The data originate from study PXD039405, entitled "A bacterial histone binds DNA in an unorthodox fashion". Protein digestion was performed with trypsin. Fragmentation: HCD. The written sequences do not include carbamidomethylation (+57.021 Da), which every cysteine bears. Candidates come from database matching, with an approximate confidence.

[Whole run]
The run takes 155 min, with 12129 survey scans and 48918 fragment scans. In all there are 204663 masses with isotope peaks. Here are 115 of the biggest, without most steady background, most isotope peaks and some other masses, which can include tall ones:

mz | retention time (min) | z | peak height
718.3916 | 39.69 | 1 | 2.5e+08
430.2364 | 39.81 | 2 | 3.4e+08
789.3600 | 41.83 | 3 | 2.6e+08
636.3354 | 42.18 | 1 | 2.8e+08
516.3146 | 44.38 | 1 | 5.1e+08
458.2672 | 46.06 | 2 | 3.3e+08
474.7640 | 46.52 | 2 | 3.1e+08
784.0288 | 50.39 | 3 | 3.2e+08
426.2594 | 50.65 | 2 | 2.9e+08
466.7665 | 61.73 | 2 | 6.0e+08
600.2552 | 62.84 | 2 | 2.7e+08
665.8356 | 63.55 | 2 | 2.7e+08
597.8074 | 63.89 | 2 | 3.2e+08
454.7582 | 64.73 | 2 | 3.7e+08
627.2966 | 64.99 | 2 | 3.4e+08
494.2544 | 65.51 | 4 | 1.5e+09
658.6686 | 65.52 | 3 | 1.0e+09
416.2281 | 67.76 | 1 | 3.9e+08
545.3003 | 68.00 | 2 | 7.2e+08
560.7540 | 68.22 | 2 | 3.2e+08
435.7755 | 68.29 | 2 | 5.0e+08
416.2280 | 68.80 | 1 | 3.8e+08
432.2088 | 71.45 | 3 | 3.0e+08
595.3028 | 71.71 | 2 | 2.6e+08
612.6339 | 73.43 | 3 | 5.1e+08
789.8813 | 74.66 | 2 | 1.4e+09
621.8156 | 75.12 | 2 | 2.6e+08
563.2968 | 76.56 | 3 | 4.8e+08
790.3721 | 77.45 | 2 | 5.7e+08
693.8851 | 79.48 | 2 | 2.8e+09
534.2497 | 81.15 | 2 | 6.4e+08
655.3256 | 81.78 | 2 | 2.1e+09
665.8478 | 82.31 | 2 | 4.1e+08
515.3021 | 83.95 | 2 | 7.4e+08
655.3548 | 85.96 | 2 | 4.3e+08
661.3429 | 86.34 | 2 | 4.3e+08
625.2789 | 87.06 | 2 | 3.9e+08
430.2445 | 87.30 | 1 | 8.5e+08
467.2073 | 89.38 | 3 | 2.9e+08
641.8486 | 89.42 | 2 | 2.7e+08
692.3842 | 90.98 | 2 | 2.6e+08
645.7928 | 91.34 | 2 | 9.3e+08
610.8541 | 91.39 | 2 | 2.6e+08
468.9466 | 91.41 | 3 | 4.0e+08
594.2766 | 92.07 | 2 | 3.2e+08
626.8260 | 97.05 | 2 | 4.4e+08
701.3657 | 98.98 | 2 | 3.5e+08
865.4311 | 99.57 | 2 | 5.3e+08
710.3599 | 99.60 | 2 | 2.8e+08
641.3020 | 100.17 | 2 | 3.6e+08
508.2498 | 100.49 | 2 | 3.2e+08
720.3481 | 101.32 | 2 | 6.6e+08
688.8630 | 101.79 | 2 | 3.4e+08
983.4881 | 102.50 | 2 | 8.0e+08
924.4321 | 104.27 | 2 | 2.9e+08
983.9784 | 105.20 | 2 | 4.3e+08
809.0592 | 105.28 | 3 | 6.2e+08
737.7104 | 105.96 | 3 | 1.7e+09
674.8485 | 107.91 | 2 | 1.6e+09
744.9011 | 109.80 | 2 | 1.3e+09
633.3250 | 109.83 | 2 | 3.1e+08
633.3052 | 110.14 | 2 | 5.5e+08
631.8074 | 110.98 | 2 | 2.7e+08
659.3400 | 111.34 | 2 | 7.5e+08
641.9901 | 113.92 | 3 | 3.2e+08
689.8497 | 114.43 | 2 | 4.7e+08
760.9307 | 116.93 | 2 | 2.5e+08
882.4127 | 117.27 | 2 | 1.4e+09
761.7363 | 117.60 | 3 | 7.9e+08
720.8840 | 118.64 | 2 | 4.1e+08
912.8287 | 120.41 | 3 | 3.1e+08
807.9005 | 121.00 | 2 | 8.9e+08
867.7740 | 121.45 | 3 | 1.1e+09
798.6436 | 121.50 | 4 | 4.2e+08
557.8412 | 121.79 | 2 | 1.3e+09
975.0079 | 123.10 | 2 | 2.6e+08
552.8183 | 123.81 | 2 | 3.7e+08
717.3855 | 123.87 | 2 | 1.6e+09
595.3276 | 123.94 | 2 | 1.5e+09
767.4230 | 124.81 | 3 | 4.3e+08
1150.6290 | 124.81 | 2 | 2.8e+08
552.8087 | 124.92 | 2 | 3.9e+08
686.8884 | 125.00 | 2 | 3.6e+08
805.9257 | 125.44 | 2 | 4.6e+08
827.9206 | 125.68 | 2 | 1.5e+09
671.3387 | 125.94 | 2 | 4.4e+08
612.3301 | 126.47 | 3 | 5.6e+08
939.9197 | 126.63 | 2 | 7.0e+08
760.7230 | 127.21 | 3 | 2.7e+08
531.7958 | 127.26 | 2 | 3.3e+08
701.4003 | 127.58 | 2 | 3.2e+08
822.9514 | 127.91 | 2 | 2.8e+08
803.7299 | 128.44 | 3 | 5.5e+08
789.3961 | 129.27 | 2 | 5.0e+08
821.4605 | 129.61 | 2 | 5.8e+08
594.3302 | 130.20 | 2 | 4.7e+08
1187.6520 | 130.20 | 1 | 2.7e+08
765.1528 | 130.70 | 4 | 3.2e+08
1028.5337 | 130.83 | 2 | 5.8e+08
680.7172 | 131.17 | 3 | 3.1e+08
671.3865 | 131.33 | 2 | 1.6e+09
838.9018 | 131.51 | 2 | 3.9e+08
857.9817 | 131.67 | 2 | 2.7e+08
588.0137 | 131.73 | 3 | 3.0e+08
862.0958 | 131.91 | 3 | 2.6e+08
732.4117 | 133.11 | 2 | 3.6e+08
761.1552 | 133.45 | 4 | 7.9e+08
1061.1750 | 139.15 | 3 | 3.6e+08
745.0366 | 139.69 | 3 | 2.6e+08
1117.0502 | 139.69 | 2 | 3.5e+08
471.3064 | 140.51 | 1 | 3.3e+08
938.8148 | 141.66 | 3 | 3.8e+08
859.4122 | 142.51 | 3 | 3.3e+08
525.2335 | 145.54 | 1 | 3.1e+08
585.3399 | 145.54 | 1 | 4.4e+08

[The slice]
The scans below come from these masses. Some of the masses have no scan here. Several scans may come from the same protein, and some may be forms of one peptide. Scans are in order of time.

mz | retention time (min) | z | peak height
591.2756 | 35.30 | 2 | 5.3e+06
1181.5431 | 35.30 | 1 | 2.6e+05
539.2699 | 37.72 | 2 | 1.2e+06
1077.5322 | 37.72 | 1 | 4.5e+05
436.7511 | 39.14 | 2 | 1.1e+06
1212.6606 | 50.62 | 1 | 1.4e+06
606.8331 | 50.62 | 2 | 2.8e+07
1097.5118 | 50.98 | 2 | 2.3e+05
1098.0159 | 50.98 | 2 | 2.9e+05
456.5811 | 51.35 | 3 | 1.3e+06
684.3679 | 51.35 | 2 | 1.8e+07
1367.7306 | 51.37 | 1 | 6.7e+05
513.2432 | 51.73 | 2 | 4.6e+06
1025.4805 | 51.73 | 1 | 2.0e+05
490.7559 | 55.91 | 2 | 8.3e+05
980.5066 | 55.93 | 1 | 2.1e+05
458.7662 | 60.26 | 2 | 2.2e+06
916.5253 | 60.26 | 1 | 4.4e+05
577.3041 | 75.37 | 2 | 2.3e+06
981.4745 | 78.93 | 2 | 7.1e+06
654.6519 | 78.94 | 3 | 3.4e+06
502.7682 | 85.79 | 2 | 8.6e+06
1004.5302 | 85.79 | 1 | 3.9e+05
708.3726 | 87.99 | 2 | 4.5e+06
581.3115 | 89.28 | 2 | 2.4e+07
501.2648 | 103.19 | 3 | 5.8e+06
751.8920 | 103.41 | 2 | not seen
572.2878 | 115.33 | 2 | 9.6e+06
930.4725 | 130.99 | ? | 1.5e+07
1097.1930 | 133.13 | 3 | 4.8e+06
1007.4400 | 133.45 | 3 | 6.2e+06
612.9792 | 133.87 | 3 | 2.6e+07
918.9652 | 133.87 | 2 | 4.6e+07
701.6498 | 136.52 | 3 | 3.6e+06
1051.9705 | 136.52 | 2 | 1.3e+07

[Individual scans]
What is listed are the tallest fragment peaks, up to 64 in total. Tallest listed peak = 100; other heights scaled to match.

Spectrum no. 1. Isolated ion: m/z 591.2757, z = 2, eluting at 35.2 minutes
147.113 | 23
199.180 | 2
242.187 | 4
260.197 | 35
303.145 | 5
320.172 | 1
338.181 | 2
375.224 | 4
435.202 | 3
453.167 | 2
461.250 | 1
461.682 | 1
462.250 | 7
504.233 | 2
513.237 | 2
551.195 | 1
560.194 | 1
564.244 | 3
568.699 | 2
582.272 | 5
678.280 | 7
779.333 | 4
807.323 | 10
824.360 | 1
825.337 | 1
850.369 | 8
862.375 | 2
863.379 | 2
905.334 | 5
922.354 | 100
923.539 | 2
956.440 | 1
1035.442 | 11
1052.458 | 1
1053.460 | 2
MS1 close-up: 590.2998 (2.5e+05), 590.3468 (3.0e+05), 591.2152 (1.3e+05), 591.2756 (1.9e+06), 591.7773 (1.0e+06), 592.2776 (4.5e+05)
Marked peaks: {"y1 +K": 147.113, "y2 +L": 260.197, "y3 +D": 375.224, "y7": 862.375, "b2 +YR": 320.172, "b3 +D": 435.202, "b4 +E": 564.244, "b5 +N": 678.280, "b6 +E": 807.323, "b7 +D": 922.354, "b7++": 461.682, "b8 +L": 1035.442, "y2-H2O": 242.187, "b2-NH3": 303.145, "b7-NH3": 905.334, "b7-NH3++": 453.167, "a6": 779.333, "prec-H2O++": 582.272}
Candidate: YRDENEDLK [90%]

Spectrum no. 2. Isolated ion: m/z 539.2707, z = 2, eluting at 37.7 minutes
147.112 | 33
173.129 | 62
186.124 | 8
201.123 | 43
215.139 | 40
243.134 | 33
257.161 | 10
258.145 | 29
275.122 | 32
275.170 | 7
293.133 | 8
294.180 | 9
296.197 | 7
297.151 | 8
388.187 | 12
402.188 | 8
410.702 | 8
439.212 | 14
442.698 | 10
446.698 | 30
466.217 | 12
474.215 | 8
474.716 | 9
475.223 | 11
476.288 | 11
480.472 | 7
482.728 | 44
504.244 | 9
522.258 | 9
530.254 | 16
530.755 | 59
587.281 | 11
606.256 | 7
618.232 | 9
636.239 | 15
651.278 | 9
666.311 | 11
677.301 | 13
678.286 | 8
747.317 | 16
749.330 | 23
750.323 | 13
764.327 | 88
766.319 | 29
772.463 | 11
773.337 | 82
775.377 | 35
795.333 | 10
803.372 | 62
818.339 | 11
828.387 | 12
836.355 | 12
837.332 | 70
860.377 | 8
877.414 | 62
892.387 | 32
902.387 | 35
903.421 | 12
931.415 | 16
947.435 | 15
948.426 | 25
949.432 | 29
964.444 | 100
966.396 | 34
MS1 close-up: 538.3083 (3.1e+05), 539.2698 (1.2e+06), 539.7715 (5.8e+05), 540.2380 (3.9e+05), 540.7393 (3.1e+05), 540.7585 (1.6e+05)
Marked peaks: {"y1 +K": 147.112, "y2 +Q": 275.170, "y5 +E(+21.98)NH": 677.301, "y6 +S": 764.327, "y7 +L": 877.414, "y7++": 439.212, "y8 +S": 964.444, "y8++": 482.728, "b2 +LS": 201.123, "b6": 666.311, "b7 +H": 803.372, "b7++": 402.188, "b8 +Q": 931.415, "b8++": 466.217, "y2-H2O": 257.161, "y2-NH3": 258.145, "y6-NH3": 747.317, "y7-NH3": 860.377, "y8-NH3": 947.435, "y8-NH3++": 474.215, "b3-H2O": 296.197, "a2": 173.129, "a7": 775.377, "prec-H2O++": 530.254, "prec-NH3++": 530.755, "y8-NH3++ iso1": 474.716}
Candidate: LSLSENHQK with a sodium ion in place of a proton (+21.982 Da) (unlocalised) [90%]

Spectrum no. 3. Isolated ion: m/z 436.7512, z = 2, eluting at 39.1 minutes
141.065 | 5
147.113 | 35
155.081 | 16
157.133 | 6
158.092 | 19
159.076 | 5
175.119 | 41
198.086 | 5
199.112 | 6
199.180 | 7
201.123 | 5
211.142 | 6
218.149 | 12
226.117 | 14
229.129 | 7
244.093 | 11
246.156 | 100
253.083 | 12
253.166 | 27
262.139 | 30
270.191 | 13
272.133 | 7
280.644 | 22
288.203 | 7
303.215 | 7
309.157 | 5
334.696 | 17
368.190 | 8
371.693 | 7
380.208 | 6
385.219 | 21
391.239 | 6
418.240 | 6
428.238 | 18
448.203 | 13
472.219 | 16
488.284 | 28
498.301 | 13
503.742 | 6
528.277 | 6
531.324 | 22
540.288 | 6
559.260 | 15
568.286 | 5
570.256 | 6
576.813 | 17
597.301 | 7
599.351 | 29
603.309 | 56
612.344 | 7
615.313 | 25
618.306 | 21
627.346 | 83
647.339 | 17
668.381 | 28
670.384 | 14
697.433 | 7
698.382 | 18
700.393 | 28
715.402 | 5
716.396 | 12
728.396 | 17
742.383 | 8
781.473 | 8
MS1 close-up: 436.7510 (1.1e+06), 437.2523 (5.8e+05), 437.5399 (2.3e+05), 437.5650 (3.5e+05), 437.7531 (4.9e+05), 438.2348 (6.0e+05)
Marked peaks: {"y1 +R": 175.119, "y2 +A": 246.156, "y4 +LE": 488.284, "y5 +D": 603.309, "y6++ +R": 380.208, "b2 +LR": 270.191, "b3 +D": 385.219, "b4 +L": 498.301, "b5 +E": 627.346, "b6 +A": 698.382, "y1-NH3": 158.092, "y2-NH3": 229.129, "y6-NH3": 742.383, "y6-NH3++": 371.693, "b2-NH3": 253.166, "b3-NH3": 368.190, "a5": 599.351, "a6": 670.384, "prec-NH3++": 428.238, "RD internal": 272.133}
Candidate: LRDLEAR [99%]
Likely co-fragmented peptide: GTGNAEIHLDRK/3 at m/z 437.56, with y1 147.113, b2 159.076, y2 303.215, y3 418.240, y4 531.324, y5 668.381, y6 781.473

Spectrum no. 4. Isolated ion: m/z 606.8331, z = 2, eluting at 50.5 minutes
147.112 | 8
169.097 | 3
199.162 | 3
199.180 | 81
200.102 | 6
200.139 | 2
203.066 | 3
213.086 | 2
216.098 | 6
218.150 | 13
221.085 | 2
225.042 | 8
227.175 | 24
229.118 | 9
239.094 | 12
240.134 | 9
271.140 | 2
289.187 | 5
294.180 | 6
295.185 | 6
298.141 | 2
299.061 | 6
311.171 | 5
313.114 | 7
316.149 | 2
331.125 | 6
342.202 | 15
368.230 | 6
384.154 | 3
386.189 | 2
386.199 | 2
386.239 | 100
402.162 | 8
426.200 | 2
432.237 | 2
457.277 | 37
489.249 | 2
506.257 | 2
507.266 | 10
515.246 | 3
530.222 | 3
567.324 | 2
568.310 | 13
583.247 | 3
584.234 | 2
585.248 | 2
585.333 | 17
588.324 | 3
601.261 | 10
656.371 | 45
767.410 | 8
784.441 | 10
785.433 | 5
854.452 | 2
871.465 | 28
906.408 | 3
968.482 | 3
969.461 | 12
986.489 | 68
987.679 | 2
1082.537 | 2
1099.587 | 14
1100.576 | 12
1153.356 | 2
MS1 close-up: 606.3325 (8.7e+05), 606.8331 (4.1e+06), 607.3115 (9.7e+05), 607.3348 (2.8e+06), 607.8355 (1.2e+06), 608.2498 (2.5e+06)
Marked peaks: {"y1 +K": 147.112, "y2 +A": 218.150, "y3 +A": 289.187, "y4 +P": 386.239, "y5 +A": 457.277, "y6 +Q": 585.333, "y7 +A": 656.371, "y9 +SQ": 871.465, "y10 +D": 986.489, "b2 +IL": 227.175, "b3 +D": 342.202, "y2-H2O": 200.139, "y4-H2O": 368.230, "y6-NH3": 568.310, "y8-NH3": 767.410, "y10-H2O": 968.482, "y10-NH3": 969.461, "y11-NH3": 1082.537, "a2": 199.180, "AP internal": 169.097, "QA internal": 200.102, "DS internal": 203.066, "SQ internal": 216.098, "LD internal": 229.118, "APA internal": 240.134, "AQA internal": 271.140, "LDS-H2O internal": 298.141, "APAA internal": 311.171, "DSQ-H2O internal": 313.114, "LDS internal": 316.149, "DSQ internal": 331.125, "DSQA internal": 402.162}
Candidate: ILDSQAQAPAAK [99%]

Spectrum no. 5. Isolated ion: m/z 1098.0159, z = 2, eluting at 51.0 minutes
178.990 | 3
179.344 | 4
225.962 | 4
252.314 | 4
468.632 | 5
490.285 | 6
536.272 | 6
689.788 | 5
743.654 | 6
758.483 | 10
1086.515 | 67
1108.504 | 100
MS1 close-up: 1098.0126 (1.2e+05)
Marked peaks: nothing assigned
Candidate: unidentified

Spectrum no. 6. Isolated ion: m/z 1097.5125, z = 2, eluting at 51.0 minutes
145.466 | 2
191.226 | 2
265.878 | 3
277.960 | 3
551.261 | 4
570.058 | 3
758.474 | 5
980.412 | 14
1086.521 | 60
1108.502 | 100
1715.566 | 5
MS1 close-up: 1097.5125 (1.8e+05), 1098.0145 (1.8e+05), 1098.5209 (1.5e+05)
Marked peaks: nothing assigned
Candidate: no peptide assigned

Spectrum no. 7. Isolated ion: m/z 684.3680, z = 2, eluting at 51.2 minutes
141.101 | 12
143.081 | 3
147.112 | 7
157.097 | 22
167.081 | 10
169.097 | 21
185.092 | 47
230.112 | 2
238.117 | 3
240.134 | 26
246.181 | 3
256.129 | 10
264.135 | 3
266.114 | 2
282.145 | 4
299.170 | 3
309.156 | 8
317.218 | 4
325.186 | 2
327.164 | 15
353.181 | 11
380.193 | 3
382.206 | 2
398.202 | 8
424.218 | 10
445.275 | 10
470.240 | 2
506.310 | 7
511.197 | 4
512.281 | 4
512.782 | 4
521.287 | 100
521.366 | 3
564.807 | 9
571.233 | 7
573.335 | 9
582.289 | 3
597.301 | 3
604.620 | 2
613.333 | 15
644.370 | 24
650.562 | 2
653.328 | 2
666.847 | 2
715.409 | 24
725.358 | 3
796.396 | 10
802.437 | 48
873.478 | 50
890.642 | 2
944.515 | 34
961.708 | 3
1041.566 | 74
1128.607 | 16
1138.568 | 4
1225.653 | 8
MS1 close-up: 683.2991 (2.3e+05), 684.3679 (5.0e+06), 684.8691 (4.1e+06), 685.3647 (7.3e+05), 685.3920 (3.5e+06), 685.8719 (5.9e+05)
Marked peaks: {"y1 +K": 147.112, "y2 +V": 246.181, "y3 +A": 317.218, "y5 +GA": 445.275, "y6 +Q": 573.335, "y7 +A": 644.370, "y8 +A": 715.409, "y9 +S": 802.437, "y10 +A": 873.478, "y11 +A": 944.515, "y12 +P": 1041.566, "y12++": 521.287, "y13 +S": 1128.607, "y13++": 564.807, "y14 +P": 1225.653, "y14++": 613.333, "b2 +AA": 143.081, "b3 +P": 240.134, "b4 +S": 327.164, "b5 +P": 424.218, "b8 +AAS": 653.328, "y12-H2O++": 512.281, "b4-H2O": 309.156, "a4": 299.170, "AP-CO internal": 141.101, "PS-CO internal": 157.097, "PS-H2O internal": 167.081, "AP internal": 169.097, "PS internal": 185.092, "AAS internal": 230.112, "APS-H2O internal": 238.117, "APS internal": 256.129, "PSP-H2O internal": 264.135, "PSP internal": 282.145, "APSP internal": 353.181, "PAASA internal": 398.202, "y12-H2O++ iso1": 512.782}
Candidate: AAPSPAASAAQGAAVK [99%]

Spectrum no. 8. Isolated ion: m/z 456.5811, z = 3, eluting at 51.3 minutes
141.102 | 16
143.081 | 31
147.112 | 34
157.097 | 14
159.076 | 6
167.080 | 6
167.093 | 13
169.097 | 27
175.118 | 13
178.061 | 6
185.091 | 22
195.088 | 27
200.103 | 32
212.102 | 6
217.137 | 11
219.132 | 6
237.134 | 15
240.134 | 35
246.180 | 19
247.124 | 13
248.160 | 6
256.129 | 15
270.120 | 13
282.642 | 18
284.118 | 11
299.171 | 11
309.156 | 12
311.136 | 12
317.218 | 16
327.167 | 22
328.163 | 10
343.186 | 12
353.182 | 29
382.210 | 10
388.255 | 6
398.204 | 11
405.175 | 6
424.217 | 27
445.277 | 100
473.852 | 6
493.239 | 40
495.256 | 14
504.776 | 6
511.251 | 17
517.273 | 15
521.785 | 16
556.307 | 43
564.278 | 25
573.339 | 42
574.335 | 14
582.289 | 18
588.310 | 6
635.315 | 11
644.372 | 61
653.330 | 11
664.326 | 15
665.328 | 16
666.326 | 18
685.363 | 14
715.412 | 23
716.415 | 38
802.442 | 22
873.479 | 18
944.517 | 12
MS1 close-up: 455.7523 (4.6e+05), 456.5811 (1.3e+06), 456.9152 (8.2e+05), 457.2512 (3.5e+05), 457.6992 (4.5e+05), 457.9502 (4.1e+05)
Same neutral mass as scan 7, in a different charge state and at about the same time. Shared peaks include scan 7's y3, y5, y6, y7, y8, y9, y10 and y11.
Marked peaks: {"y1 +K": 147.112, "y2 +V": 246.180, "y3 +A": 317.218, "y4 +A": 388.255, "y5 +G": 445.277, "y6 +Q": 573.339, "y7 +A": 644.372, "y8 +A": 715.412, "y9 +S": 802.442, "y10 +A": 873.479, "y11 +A": 944.517, "b2 +AA": 143.081, "b3 +P": 240.134, "b4 +S": 327.167, "b5 +P": 424.217, "b6 +A": 495.256, "b8 +AS": 653.330, "y6-NH3": 556.307, "b4-H2O": 309.156, "b8-H2O": 635.315, "a4": 299.171, "AP-CO internal": 141.102, "PS-CO internal": 157.097, "AS internal": 159.076, "PS-H2O internal": 167.080, "AP internal": 169.097, "PS internal": 185.091, "AQ internal": 200.103, "APS internal": 256.129, "AAQG internal": 328.163, "APSP internal": 353.182, "PAASA internal": 398.204, "PSPAAS internal": 511.251}
Candidate: AAPSPAASAAQGAAVK [99%]

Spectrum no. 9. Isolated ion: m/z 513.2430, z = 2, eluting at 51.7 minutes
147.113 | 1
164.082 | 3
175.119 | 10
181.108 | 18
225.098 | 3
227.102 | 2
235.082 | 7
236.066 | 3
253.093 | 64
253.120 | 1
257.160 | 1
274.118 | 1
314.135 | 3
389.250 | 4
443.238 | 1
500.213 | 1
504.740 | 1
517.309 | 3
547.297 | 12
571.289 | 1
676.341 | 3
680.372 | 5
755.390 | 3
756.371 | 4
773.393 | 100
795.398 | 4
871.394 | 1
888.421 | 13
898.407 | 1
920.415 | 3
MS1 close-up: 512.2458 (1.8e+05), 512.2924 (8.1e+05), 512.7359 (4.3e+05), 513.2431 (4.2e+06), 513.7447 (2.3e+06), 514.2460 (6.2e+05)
Marked peaks: {"y1 +R": 175.119, "y4 +SWV": 547.297, "y5 +E": 676.341, "y6 +P": 773.393, "y7 +D": 888.421, "b2 +HD": 253.093, "y2-NH3": 257.160, "y3-NH3": 443.238, "y6-NH3": 756.371, "y7-NH3": 871.394, "b2-H2O": 235.082, "a2": 225.098, "PE internal": 227.102, "SW internal": 274.118, "PES internal": 314.135, "PESW internal": 500.213}
Candidate: HDPESWVR [99%]

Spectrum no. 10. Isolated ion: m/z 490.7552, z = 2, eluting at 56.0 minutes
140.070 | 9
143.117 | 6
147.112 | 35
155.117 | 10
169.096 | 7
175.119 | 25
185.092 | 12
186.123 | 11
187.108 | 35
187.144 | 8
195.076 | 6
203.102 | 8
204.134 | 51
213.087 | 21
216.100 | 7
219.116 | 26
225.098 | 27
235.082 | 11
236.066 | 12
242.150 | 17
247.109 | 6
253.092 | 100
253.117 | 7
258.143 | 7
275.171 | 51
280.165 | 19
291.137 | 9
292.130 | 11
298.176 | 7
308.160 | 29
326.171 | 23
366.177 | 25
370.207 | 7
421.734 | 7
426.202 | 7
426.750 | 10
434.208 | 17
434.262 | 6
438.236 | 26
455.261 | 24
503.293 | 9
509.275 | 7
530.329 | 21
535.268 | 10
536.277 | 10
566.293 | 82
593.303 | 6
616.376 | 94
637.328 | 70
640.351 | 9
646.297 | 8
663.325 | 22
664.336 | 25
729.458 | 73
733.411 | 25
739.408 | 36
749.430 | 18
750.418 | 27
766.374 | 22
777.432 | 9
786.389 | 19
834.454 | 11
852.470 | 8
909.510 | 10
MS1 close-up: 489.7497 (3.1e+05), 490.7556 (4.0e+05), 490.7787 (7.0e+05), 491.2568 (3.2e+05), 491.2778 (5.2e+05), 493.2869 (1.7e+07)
Marked peaks: {"y1 +K": 147.112, "y2 +G": 204.134, "y3 +A": 275.171, "y4 +Y": 438.236, "y5 +A": 509.275, "y6 +G": 566.293, "y7 +A": 637.328, "y8 +L": 750.418, "y2-H2O": 186.123, "y2-NH3": 187.108, "y3-NH3": 258.143, "b2-H2O": 213.087, "b3-H2O": 326.171, "a2": 203.102, "LAG internal": 242.150, "GAY internal": 292.130}
Candidate: ETLAGAYAGK [99%]

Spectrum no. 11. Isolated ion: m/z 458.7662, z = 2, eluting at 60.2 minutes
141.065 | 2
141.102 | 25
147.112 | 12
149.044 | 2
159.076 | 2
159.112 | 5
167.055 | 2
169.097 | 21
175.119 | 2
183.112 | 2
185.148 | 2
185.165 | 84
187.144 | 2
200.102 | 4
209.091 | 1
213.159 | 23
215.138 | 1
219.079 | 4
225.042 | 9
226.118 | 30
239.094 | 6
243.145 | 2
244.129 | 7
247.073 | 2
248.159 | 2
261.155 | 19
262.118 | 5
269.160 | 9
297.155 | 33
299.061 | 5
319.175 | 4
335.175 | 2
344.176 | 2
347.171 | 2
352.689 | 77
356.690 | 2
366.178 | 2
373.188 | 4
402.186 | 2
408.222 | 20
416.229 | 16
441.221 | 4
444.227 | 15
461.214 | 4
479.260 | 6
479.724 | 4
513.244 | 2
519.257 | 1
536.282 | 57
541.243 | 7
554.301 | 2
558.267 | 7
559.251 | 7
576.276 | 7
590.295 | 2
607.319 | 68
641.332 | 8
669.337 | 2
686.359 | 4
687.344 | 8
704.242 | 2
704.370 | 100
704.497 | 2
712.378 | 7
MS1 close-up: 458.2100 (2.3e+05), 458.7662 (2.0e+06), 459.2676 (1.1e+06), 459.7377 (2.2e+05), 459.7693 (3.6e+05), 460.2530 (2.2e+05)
Marked peaks: {"y1 +K": 147.112, "y2 +N": 261.155, "y3 +F": 408.222, "y4 +A": 479.260, "y5 +G": 536.282, "y6 +A": 607.319, "y7 +P": 704.370, "y7++": 352.689, "b2 +IV": 213.159, "y2-H2O": 243.145, "y2-NH3": 244.129, "y5-NH3": 519.257, "y6-NH3": 590.295, "y7-NH3": 687.344, "y7-NH3++": 344.176, "a2": 185.165, "PA-CO internal": 141.102, "PA internal": 169.097, "AGA internal": 200.102, "PAG internal": 226.118, "FN internal": 262.118, "PAGA internal": 297.155, "AGAF internal": 347.171, "PAGAFN internal": 558.267}
Candidate: IVPAGAFNK [99%]

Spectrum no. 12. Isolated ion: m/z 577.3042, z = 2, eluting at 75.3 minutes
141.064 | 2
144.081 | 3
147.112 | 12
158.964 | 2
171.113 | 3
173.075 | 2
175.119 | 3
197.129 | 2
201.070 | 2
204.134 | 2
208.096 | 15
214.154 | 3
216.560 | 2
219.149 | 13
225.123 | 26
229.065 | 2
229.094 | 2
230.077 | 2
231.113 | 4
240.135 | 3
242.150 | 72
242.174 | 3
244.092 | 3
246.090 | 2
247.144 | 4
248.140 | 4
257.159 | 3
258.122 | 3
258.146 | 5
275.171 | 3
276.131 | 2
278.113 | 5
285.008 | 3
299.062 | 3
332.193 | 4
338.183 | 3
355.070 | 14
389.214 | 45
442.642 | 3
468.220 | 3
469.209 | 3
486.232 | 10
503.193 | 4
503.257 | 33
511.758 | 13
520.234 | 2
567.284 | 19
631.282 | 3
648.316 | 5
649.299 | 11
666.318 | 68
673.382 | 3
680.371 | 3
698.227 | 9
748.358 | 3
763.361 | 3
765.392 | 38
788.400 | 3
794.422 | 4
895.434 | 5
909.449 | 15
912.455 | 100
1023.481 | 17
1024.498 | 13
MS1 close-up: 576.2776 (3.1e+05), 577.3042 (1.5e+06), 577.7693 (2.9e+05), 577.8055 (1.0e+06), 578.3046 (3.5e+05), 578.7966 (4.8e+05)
Marked peaks: {"y1 +K": 147.112, "y2 +Q": 275.171, "y3 +G": 332.193, "y5 +NG": 503.257, "y6 +Y": 666.318, "y8 +FV": 912.455, "b2 +LQ": 242.150, "b3 +F": 389.214, "b6 +VYN": 765.392, "y2-H2O": 257.159, "y2-NH3": 258.146, "y5-NH3": 486.232, "y6-NH3": 649.299, "y8-NH3": 895.434, "y9-NH3": 1023.481, "b2-NH3": 225.123, "b6-NH3": 748.358, "a2": 214.154, "FV-CO internal": 219.149, "NGG internal": 229.094, "FV internal": 247.144, "YN internal": 278.113}
Candidate: LQFVYNGGQK [99%]

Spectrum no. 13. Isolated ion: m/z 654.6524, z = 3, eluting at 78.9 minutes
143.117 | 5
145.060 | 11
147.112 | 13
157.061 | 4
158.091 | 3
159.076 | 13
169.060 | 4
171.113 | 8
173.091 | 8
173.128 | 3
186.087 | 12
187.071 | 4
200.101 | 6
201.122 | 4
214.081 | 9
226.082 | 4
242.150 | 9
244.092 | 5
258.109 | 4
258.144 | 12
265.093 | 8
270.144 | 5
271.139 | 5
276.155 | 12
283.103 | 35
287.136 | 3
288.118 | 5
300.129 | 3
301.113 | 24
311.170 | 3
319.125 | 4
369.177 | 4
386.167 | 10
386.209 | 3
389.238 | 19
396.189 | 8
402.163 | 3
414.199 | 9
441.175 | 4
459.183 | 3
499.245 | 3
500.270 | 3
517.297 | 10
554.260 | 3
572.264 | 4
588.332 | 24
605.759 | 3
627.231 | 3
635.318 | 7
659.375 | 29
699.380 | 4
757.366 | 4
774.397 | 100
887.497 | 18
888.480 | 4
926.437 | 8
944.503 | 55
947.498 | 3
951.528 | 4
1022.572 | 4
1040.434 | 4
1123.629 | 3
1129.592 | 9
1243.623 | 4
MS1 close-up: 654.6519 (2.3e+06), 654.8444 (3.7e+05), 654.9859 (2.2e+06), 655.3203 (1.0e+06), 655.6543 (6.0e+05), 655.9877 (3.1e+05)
Marked peaks: {"y1 +K": 147.112, "y2 +E": 276.155, "y3 +L": 389.238, "y4 +Q": 517.297, "y5 +A": 588.332, "y6 +A": 659.375, "y7 +D": 774.397, "y8 +I": 887.497, "y9 +G": 944.503, "y11 +GQ": 1129.592, "y12 +N": 1243.623, "b2 +GS": 145.060, "b4 +SS": 319.125, "y2-H2O": 258.144, "y4-NH3": 500.270, "y7-NH3": 757.366, "b3-H2O": 214.081, "b4-H2O": 301.113, "b5-H2O": 414.199, "b7-H2O": 572.264, "GI-CO internal": 143.117, "GQ-CO internal": 158.091, "SA internal": 159.076, "GI internal": 171.113, "SI-CO internal": 173.128, "GQ internal": 186.087, "DA internal": 187.071, "AQ internal": 200.101, "SI internal": 201.122, "EN-H2O internal": 226.082, "QL internal": 242.150, "EN internal": 244.092, "DAA internal": 258.109, "AAQ internal": 271.139, "SAE internal": 288.118, "NGQ internal": 300.129, "DAAQ internal": 386.167, "SAEN internal": 402.163}
Candidate: GSSSISAENGQGIDAAQLEK [99%]

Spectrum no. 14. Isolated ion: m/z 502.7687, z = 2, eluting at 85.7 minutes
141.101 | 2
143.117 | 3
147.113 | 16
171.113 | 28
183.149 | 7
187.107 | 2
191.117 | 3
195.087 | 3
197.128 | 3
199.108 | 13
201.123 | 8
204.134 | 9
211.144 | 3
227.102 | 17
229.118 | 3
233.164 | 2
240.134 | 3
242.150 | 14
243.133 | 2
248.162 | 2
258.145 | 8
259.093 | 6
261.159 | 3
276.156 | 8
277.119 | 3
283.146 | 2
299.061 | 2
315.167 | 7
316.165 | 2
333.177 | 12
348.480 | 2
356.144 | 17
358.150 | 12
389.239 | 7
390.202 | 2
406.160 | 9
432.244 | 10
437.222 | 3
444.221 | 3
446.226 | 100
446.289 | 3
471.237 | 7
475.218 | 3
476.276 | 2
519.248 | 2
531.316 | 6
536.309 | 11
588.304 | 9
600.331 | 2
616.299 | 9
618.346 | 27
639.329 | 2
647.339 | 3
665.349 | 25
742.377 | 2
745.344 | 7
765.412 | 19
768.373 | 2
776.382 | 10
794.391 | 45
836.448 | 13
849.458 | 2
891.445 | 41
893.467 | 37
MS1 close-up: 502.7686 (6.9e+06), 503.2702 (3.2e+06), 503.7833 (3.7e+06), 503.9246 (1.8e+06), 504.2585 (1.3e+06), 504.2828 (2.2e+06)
Marked peaks: {"y1 +K": 147.113, "y2 +E": 276.156, "y3 +L": 389.239, "y4 +F": 536.309, "y5 +E": 665.349, "y5++": 333.177, "y6 +E": 794.391, "y7 +P": 891.445, "y7++": 446.226, "b2 +LP": 211.144, "b5 +EEF": 616.299, "y2-H2O": 258.145, "y5-H2O": 647.339, "y6-H2O": 776.382, "y7-H2O++": 437.222, "a2": 183.149, "a5": 588.304, "PE-CO internal": 199.108, "PE internal": 227.102, "FL-CO internal": 233.164, "LE internal": 243.133, "EE internal": 259.093, "FL internal": 261.159, "EF internal": 277.119, "PEE internal": 356.144, "EFL internal": 390.202, "EEF internal": 406.160, "EEFL internal": 519.248, "PEEFLE internal": 745.344}
Candidate: LPEEFLEK [99%]

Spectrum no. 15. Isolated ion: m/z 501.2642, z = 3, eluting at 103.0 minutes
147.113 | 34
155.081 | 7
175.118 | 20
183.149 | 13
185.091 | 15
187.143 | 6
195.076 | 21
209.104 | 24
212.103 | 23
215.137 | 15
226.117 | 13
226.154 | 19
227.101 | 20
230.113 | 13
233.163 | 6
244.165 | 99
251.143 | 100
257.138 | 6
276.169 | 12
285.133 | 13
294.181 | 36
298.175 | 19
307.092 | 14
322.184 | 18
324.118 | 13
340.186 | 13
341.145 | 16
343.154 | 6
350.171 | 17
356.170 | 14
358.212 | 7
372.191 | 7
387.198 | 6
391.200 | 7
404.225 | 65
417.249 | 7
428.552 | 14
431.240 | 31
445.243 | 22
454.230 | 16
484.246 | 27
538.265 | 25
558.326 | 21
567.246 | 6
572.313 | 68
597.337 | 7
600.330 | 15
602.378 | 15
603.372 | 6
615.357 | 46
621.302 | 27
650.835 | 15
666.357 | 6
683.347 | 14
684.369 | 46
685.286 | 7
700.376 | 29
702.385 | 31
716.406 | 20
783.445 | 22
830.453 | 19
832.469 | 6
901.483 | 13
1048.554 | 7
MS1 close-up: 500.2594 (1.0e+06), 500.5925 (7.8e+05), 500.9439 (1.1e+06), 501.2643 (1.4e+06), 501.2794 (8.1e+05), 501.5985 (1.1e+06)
Marked peaks: {"y1 +K": 147.113, "y2 +F": 294.181, "y3 +H": 431.240, "y5 +LA": 615.357, "y6 +T": 716.406, "y7 +N": 830.453, "y8 +A": 901.483, "y9 +F": 1048.554, "b2 +NP": 212.103, "b3 +E": 341.145, "b4 +I": 454.230, "y10-H2O++": 572.313, "b2-NH3": 195.076, "b3-NH3": 324.118, "LAH internal": 322.184, "PEI internal": 340.186, "AHF internal": 356.170}
Candidate: NPEIFANTLAHFK [99%]
Likely co-fragmented peptide: SPIFLGSVQAPGATR/3 at m/z 500.94, with y1 175.118, b2 185.091, y2 276.169, b3 298.175, y4 404.225, b4 445.243, b5 558.326, y7 700.376, b7 702.385

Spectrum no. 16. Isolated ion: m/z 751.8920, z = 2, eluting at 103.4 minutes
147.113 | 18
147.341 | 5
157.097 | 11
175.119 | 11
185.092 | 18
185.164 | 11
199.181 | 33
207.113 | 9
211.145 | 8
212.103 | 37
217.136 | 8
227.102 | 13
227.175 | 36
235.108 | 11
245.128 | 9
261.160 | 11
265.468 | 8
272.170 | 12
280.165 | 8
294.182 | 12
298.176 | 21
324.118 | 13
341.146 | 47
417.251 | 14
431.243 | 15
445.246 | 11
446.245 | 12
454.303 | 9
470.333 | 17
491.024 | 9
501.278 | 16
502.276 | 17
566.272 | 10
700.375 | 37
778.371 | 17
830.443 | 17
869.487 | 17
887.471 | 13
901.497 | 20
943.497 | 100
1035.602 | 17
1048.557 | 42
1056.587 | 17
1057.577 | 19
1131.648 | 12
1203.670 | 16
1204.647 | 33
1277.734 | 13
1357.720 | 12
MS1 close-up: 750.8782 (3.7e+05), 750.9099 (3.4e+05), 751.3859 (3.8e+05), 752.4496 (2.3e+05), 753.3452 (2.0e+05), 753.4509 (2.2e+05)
Marked peaks: {"y1 +K": 147.113, "y2 +F": 294.182, "y3 +H": 431.243, "y4 +A": 502.276, "y7 +NTL": 830.443, "y8 +A": 901.497, "y9 +F": 1048.557, "b2 +NP": 212.103, "b3 +E": 341.146, "b3-NH3": 324.118}
Candidate: NPEIFANTLAHFK with an M+1 precursor [99%]

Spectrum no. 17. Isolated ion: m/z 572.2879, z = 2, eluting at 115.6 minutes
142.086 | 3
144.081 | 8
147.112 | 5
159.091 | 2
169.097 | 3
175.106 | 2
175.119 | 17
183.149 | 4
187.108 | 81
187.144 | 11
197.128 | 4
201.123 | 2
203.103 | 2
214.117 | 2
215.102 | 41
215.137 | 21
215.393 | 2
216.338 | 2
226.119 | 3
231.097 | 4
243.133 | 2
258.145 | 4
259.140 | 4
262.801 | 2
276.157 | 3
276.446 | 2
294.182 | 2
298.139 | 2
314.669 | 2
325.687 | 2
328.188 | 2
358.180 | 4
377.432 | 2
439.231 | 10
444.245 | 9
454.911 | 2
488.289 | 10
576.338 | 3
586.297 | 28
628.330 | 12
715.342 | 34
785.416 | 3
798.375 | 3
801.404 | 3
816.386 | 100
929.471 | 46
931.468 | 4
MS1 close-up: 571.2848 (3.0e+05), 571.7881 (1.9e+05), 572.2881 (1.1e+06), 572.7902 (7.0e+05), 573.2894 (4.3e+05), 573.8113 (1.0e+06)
Marked peaks: {"y1 +R": 175.119, "y3 +YT": 439.231, "y4 +F": 586.297, "y5 +E": 715.342, "y6 +T": 816.386, "y7 +I": 929.471, "b2 +DV": 215.102, "b3 +I": 328.188, "y2-NH3": 259.140, "y6-H2O": 798.375, "a2": 187.108, "IT-CO internal": 187.144, "IT-H2O internal": 197.128, "TE-CO internal": 203.103, "IT internal": 215.137, "TE internal": 231.097}
Candidate: DVITEFYTR [99%]

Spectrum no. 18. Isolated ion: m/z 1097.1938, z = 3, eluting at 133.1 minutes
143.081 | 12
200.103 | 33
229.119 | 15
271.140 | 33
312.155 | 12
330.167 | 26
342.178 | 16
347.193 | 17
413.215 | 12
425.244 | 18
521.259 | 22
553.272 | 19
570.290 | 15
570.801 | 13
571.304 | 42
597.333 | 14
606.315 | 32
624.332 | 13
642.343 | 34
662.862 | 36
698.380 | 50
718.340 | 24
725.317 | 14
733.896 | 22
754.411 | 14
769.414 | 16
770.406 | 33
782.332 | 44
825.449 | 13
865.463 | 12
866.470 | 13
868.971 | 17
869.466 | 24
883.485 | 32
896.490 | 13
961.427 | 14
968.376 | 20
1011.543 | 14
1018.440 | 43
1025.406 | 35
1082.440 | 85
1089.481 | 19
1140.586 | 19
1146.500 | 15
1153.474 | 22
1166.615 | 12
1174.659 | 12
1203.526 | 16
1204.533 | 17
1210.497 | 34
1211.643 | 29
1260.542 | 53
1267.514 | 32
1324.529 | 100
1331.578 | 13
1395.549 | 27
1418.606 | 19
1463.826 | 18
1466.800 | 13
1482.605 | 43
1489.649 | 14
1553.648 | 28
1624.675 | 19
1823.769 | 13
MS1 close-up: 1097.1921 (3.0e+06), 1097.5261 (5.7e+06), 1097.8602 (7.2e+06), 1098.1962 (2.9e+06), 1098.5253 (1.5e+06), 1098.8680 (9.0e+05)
Marked peaks: {"y3 +AEK": 347.193, "y5 +SS": 521.259, "y7 +GM(+15.99)": 725.317, "y8 +G": 782.332, "y11 +GGE": 1025.406, "y12 +G": 1082.440, "y13 +A": 1153.474, "y14 +G": 1210.497, "y15 +G": 1267.514, "y16 +G": 1324.529, "y18 +SA": 1482.605, "y19 +A": 1553.648, "y20 +A": 1624.675, "y22 +AQ": 1823.769, "b2 +VE": 229.119, "b3 +T": 330.167, "b5 +LQ": 571.304, "b6 +A": 642.343, "b7 +Q": 770.406, "b8 +L": 883.485, "b9 +Q": 1011.543, "b10 +E": 1140.586, "b11 +A": 1211.643, "b14 +LAA": 1466.800, "y12-CH4SO": 1018.440, "y13-CH4SO": 1089.481, "y14-CH4SO": 1146.500, "y15-CH4SO": 1203.526, "y16-CH4SO": 1260.542, "y17-CH4SO": 1331.578, "y18-CH4SO": 1418.606, "y19-CH4SO": 1489.649, "b3-H2O": 312.155, "b4-H2O": 425.244, "b6-H2O": 624.332, "b8-H2O": 865.463, "b8-NH3": 866.470, "AA internal": 143.081, "QA internal": 200.103, "AAQ internal": 271.140, "AAAQ internal": 342.178, "y15-CH4SO iso1": 1204.533}
Candidate: VETLQAQLQEALAAAQAASAGGGAGGGEGGM(+15.99)SSAEK [99%]

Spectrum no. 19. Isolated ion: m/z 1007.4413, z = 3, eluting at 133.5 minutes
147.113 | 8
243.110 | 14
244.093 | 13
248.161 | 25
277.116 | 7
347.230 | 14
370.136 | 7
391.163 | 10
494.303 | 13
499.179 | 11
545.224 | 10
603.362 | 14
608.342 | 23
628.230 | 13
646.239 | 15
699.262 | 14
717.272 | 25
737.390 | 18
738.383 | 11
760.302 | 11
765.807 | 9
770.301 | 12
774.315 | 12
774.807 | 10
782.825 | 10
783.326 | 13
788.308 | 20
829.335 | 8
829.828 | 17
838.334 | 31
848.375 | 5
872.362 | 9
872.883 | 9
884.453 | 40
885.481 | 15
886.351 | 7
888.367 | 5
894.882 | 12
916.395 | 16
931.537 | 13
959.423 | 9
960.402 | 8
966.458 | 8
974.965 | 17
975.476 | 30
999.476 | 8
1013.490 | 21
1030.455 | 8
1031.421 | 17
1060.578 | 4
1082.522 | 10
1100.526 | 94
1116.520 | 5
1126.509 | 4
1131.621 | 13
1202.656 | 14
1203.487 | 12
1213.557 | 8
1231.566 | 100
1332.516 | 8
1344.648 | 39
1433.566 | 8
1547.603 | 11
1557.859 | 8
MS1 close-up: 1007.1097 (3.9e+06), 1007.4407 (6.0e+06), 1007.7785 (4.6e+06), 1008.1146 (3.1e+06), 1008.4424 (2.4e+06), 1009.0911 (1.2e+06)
Marked peaks: {"y1 +K": 147.113, "y2 +T": 248.161, "y3 +V": 347.230, "y4 +F": 494.303, "y5 +N": 608.342, "y6 +E": 737.390, "y7 +F": 884.453, "y8 +E": 1013.490, "y9 +S": 1100.526, "y10 +M": 1231.566, "y11 +L": 1344.648, "y19++": 1116.520, "b3 +AGD": 244.093, "b7": 646.239, "b8 +A": 717.272, "b9 +A": 788.308, "b10 +K": 916.395, "b11 +N(+0.98)": 1031.421, "b13 +GD": 1203.487, "b14 +E": 1332.516, "b15 +T": 1433.566, "b16 +N": 1547.603, "b16++": 774.315, "b17++ +Q": 838.334, "b18++ +L": 894.882, "b19++ +M": 960.402, "y9-H2O": 1082.522, "y10-H2O": 1213.557, "b5-H2O": 370.136, "b6-H2O": 499.179, "b7-H2O": 628.230, "b8-H2O": 699.262, "b9-H2O": 770.301, "b16-NH3++": 765.807, "b17-H2O++": 829.335, "b17-NH3++": 829.828, "b18-NH3++": 886.351, "NQ internal": 243.110, "EF internal": 277.116, "FEN internal": 391.163}
Candidate: AGDGSEEAAKN(+0.98)GDETNQLMSEFENFVTK with an M+1 precursor [90%]

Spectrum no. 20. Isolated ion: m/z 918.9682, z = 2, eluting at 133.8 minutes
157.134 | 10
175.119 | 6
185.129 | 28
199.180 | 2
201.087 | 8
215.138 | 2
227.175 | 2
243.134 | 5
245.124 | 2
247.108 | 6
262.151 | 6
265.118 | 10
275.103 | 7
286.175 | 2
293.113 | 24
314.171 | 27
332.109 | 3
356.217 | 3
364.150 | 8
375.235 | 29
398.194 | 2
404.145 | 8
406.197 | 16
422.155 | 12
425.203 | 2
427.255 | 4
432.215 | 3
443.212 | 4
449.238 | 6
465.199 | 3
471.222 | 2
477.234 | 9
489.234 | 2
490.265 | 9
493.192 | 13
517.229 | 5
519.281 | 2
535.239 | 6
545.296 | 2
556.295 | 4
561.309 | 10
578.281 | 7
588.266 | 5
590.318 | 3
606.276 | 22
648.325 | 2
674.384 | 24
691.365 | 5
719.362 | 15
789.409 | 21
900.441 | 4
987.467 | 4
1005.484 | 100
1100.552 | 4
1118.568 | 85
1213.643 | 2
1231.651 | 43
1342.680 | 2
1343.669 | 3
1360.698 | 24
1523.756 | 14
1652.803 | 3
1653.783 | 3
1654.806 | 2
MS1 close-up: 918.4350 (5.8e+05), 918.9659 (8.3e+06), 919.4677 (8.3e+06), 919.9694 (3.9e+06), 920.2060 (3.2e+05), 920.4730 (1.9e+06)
Marked peaks: {"y1 +R": 175.119, "y2 +S": 262.151, "y3 +L": 375.235, "y4 +D": 490.265, "y6 +IA": 674.384, "y7 +D": 789.409, "y9 +SE": 1005.484, "y10 +I": 1118.568, "y11 +I": 1231.651, "y12 +E": 1360.698, "y13 +Y": 1523.756, "y14 +E": 1652.803, "b2 +LA": 185.129, "b3 +E": 314.171, "b4 +Y": 477.234, "b5 +E": 606.276, "b6 +I": 719.362, "y2-NH3": 245.124, "y8-H2O": 900.441, "y9-H2O": 987.467, "y10-H2O": 1100.552, "y11-H2O": 1213.643, "y12-H2O": 1342.680, "y12-NH3": 1343.669, "b5-H2O": 588.266, "a2": 157.134, "a3": 286.175, "a4": 449.238, "a5": 578.281, "a6": 691.365, "II-CO internal": 199.180, "AE internal": 201.087, "EI-CO internal": 215.138, "II internal": 227.175, "EI internal": 243.134, "EY-CO internal": 265.118, "EY-H2O internal": 275.103, "EY internal": 293.113, "SED internal": 332.109, "EII internal": 356.217, "AEY internal": 364.150, "EYE-H2O internal": 404.145, "YEI internal": 406.197, "EYE internal": 422.155, "AEYE internal": 493.192, "YEII internal": 519.281, "EYEI internal": 535.239}
Candidate: LAEYEIISEDIADLSR [99%]

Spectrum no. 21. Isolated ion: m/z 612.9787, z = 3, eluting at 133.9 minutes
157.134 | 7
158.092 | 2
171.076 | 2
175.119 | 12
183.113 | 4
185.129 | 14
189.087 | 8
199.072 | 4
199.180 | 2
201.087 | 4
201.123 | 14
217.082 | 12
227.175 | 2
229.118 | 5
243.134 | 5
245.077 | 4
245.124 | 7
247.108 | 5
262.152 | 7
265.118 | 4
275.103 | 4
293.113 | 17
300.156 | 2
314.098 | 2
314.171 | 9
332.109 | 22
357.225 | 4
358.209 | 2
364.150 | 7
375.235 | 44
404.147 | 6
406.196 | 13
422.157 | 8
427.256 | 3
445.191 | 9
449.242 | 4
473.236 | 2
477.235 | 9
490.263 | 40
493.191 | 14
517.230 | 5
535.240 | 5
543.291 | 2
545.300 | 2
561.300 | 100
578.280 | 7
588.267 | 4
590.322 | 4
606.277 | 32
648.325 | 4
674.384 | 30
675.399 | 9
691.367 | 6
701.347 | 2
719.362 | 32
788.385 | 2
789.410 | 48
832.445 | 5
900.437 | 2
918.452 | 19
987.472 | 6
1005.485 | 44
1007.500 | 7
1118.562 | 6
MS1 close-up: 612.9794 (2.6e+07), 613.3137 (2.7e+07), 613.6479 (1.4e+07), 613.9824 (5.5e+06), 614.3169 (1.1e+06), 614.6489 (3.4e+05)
Same neutral mass as scan 20, in a different charge state and at about the same time. Shared peaks include that scan's y1, y2, y3, y4, y6, y7, y9 and y10.
Marked peaks: {"y1 +R": 175.119, "y2 +S": 262.152, "y3 +L": 375.235, "y4 +D": 490.263, "y5 +A": 561.300, "y6 +I": 674.384, "y7 +D": 789.410, "y8 +E": 918.452, "y9 +S": 1005.485, "y10 +I": 1118.562, "b2 +LA": 185.129, "b3 +E": 314.171, "b4 +Y": 477.235, "b5 +E": 606.277, "b6 +I": 719.362, "b7 +I": 832.445, "y1-NH3": 158.092, "y2-NH3": 245.124, "y3-H2O": 357.225, "y3-NH3": 358.209, "y4-NH3": 473.236, "y5-H2O": 543.291, "y8-H2O": 900.437, "y9-H2O": 987.472, "b5-H2O": 588.267, "b6-H2O": 701.347, "a2": 157.134, "a4": 449.242, "a5": 578.280, "a6": 691.367, "IS-H2O internal": 183.113, "SE-CO internal": 189.087, "SE-H2O internal": 199.072, "II-CO internal": 199.180, "AE internal": 201.087, "IS internal": 201.123, "SE internal": 217.082, "II internal": 227.175, "DI internal": 229.118, "EI internal": 243.134, "ED internal": 245.077, "EY-CO internal": 265.118, "EY-H2O internal": 275.103, "EY internal": 293.113, "DIA internal": 300.156, "SED-H2O internal": 314.098, "SED internal": 332.109, "AEY internal": 364.150, "EYE-H2O internal": 404.147, "YEI internal": 406.196, "EYE internal": 422.157, "ISED internal": 445.191, "AEYE internal": 493.191, "EYEI internal": 535.240}
Candidate: LAEYEIISEDIADLSR [99%]

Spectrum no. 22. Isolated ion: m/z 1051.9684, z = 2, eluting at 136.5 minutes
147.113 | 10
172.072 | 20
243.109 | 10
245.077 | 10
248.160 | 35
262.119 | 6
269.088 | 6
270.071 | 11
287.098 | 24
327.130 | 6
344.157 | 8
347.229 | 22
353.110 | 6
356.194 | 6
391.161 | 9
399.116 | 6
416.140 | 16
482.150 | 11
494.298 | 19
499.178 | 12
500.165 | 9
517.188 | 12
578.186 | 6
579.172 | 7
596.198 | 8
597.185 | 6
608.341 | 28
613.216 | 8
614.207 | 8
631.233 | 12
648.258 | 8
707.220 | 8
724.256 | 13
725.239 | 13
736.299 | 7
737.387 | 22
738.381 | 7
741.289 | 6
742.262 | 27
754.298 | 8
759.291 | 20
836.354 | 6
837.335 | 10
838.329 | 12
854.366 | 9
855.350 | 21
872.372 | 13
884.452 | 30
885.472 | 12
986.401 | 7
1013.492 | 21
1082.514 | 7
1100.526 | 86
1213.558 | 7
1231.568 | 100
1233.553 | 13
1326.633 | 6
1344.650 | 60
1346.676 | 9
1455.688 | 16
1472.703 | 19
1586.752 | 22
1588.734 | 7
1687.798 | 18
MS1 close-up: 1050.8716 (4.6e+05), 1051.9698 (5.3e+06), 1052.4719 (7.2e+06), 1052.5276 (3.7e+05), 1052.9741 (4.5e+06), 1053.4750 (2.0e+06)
Marked peaks: {"y1 +K": 147.113, "y2 +T": 248.160, "y3 +V": 347.229, "y4 +F": 494.298, "y5 +N": 608.341, "y6 +E": 737.387, "y7 +F": 884.452, "y8 +E": 1013.492, "y9 +S": 1100.526, "y10 +M": 1231.568, "y11 +L": 1344.650, "y12 +Q": 1472.703, "y13 +N": 1586.752, "y14 +T": 1687.798, "b2 +NG": 172.072, "b3 +D": 287.098, "b4 +E": 416.140, "b5 +T": 517.188, "b6 +N": 631.233, "b7 +Q": 759.291, "b8 +L": 872.372, "y9-H2O": 1082.514, "y10-H2O": 1213.558, "y11-H2O": 1326.633, "y12-NH3": 1455.688, "b3-H2O": 269.088, "b3-NH3": 270.071, "b4-NH3": 399.116, "b5-H2O": 499.178, "b5-NH3": 500.165, "b6-H2O": 613.216, "b6-NH3": 614.207, "b7-NH3": 742.262, "b8-H2O": 854.366, "b8-NH3": 855.350, "NQ internal": 243.109, "DE internal": 245.077, "NF internal": 262.119, "TNQ internal": 344.157, "NQL internal": 356.194, "FEN internal": 391.161}
Candidate: NGDETNQLMSEFENFVTK [99%]

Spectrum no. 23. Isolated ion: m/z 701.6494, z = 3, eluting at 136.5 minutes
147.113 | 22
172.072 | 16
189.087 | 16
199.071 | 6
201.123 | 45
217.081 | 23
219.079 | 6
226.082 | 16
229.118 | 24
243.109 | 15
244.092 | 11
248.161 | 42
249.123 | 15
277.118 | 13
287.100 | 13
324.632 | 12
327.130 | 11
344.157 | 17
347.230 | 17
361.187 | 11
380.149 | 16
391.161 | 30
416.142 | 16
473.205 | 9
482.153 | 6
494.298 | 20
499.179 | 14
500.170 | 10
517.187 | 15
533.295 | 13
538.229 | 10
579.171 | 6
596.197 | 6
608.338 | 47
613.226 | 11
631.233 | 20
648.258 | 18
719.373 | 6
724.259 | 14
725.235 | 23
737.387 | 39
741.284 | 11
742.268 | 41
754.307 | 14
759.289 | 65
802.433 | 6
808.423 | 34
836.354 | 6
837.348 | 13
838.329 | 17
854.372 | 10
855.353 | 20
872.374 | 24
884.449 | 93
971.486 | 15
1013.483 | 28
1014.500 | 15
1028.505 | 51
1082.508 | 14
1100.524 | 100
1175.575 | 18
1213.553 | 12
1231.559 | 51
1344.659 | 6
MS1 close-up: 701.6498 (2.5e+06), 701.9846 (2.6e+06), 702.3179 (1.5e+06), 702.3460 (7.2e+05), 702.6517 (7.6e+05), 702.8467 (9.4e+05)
The same neutral mass as scan 22, in a different charge state and at about the same time. The peaks in common include that scan's y4, y5, y6, y7, y8, y9, y10 and y11.
Marked peaks: {"y1 +K": 147.113, "y2 +T": 248.161, "y3 +V": 347.230, "y4 +F": 494.298, "y5 +N": 608.338, "y6 +E": 737.387, "y7 +F": 884.449, "y8 +E": 1013.483, "y9 +S": 1100.524, "y10 +M": 1231.559, "y11 +L": 1344.659, "b2 +NG": 172.072, "b3 +D": 287.100, "b4 +E": 416.142, "b5 +T": 517.187, "b6 +N": 631.233, "b7 +Q": 759.289, "b8 +L": 872.374, "y6-H2O": 719.373, "y9-H2O": 1082.508, "y10-H2O": 1213.553, "b5-H2O": 499.179, "b5-NH3": 500.170, "b6-H2O": 613.226, "b7-H2O": 741.284, "b7-NH3": 742.268, "b8-H2O": 854.372, "b8-NH3": 855.353, "SE-CO internal": 189.087, "SE-H2O internal": 199.071, "VT internal": 201.123, "SE internal": 217.081, "MS internal": 219.079, "EN-H2O internal": 226.082, "NQ internal": 243.109, "EN internal": 244.092, "EF-CO internal": 249.123, "EF internal": 277.118, "TNQ internal": 344.157, "NFV internal": 361.187, "FEN internal": 391.161, "FENF internal": 538.229}
Candidate: NGDETNQLMSEFENFVTK [99%]

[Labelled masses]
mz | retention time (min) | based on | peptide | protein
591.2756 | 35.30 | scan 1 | YRDENEDLK | Uncharacterized protein (Q6MJT1)
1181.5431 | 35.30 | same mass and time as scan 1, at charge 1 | YRDENEDLK | Uncharacterized protein (Q6MJT1)
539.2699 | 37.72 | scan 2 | LSLSENHQK and a sodium ion in place of a proton (+21.982 Da), position not fixed by the fragments | Uncharacterized protein (Q6MJT1)
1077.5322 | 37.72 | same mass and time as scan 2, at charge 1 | LSLSENHQK + a sodium ion in place of a proton (+21.982 Da) (site open) | Uncharacterized protein (Q6MJT1)
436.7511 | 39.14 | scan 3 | LRDLEAR | Uncharacterized protein (Q6MJT1)
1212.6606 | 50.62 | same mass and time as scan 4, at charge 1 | ILDSQAQAPAAK | Uncharacterized protein (Q6MJT1)
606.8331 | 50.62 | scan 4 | ILDSQAQAPAAK | Uncharacterized protein (Q6MJT1)
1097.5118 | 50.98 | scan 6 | unlabelled | -
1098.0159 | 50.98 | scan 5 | unlabelled | -
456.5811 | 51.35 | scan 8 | AAPSPAASAAQGAAVK | Uncharacterized protein (Q6MJT1)
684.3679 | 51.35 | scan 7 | AAPSPAASAAQGAAVK | Uncharacterized protein (Q6MJT1)
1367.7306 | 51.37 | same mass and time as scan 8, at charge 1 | AAPSPAASAAQGAAVK | Uncharacterized protein (Q6MJT1)
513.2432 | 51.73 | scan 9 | HDPESWVR | Uncharacterized protein (Q6MGZ1)
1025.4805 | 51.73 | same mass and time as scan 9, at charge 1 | HDPESWVR | Uncharacterized protein (Q6MGZ1)
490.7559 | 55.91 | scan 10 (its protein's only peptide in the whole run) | ETLAGAYAGK | Lipoprotein (Q6MIL3) (rests on one peptide)
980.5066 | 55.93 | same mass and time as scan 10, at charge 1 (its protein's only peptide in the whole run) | ETLAGAYAGK | Lipoprotein (Q6MIL3) (rests on one peptide)
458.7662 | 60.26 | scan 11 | IVPAGAFNK | Uncharacterized protein (Q6MGZ1)
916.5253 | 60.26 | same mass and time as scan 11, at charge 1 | IVPAGAFNK | Uncharacterized protein (Q6MGZ1)
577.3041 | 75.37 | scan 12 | LQFVYNGGQK | Uncharacterized protein (Q6MGZ1)
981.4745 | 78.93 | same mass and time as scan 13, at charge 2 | GSSSISAENGQGIDAAQLEK | Uncharacterized protein (Q6MJT1)
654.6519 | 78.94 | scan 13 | GSSSISAENGQGIDAAQLEK | Uncharacterized protein (Q6MJT1)
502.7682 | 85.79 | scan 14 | LPEEFLEK | Uncharacterized protein (Q6MGZ1)
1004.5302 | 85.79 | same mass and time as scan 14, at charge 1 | LPEEFLEK | Uncharacterized protein (Q6MGZ1)
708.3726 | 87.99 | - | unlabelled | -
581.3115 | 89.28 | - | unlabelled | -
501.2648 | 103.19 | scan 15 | NPEIFANTLAHFK | Uncharacterized protein (Q6MGZ1)
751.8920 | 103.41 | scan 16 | NPEIFANTLAHFK with an M+1 precursor | Uncharacterized protein (Q6MGZ1)
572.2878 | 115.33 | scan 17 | DVITEFYTR | Uncharacterized protein (Q6MGZ1)
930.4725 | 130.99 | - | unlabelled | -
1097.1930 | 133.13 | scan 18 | VETLQAQLQEALAAAQAASAGGGAGGGEGGM(+15.99)SSAEK | Uncharacterized protein (Q6MJT1)
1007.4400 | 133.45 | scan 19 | AGDGSEEAAKN(+0.98)GDETNQLMSEFENFVTK with an M+1 precursor | Uncharacterized protein (Q6MJT1)
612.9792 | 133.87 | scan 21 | LAEYEIISEDIADLSR | Uncharacterized protein (Q6MJT1)
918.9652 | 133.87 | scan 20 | LAEYEIISEDIADLSR | Uncharacterized protein (Q6MJT1)
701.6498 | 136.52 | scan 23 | NGDETNQLMSEFENFVTK | Uncharacterized protein (Q6MJT1)
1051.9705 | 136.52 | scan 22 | NGDETNQLMSEFENFVTK | Uncharacterized protein (Q6MJT1)

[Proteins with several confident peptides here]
- Scans 1, 2, 3, 4, 7, 8, 13, 18, 19, 20, 21, 22 and 23: 10 peptides of Uncharacterized protein (Bd2687, Q6MJT1). These scans cover residues 42-61, 66-77, 130-174, 181-212, 220-235 and 296-323 of its 325 residues.
- Scans 9, 11, 12, 14, 15, 16 and 17: 6 peptides of Uncharacterized protein (Bd3774, Q6MGZ1). These scans cover residues 87-96, 109-116, 122-143, 155-162 and 275-283 of its 285 residues.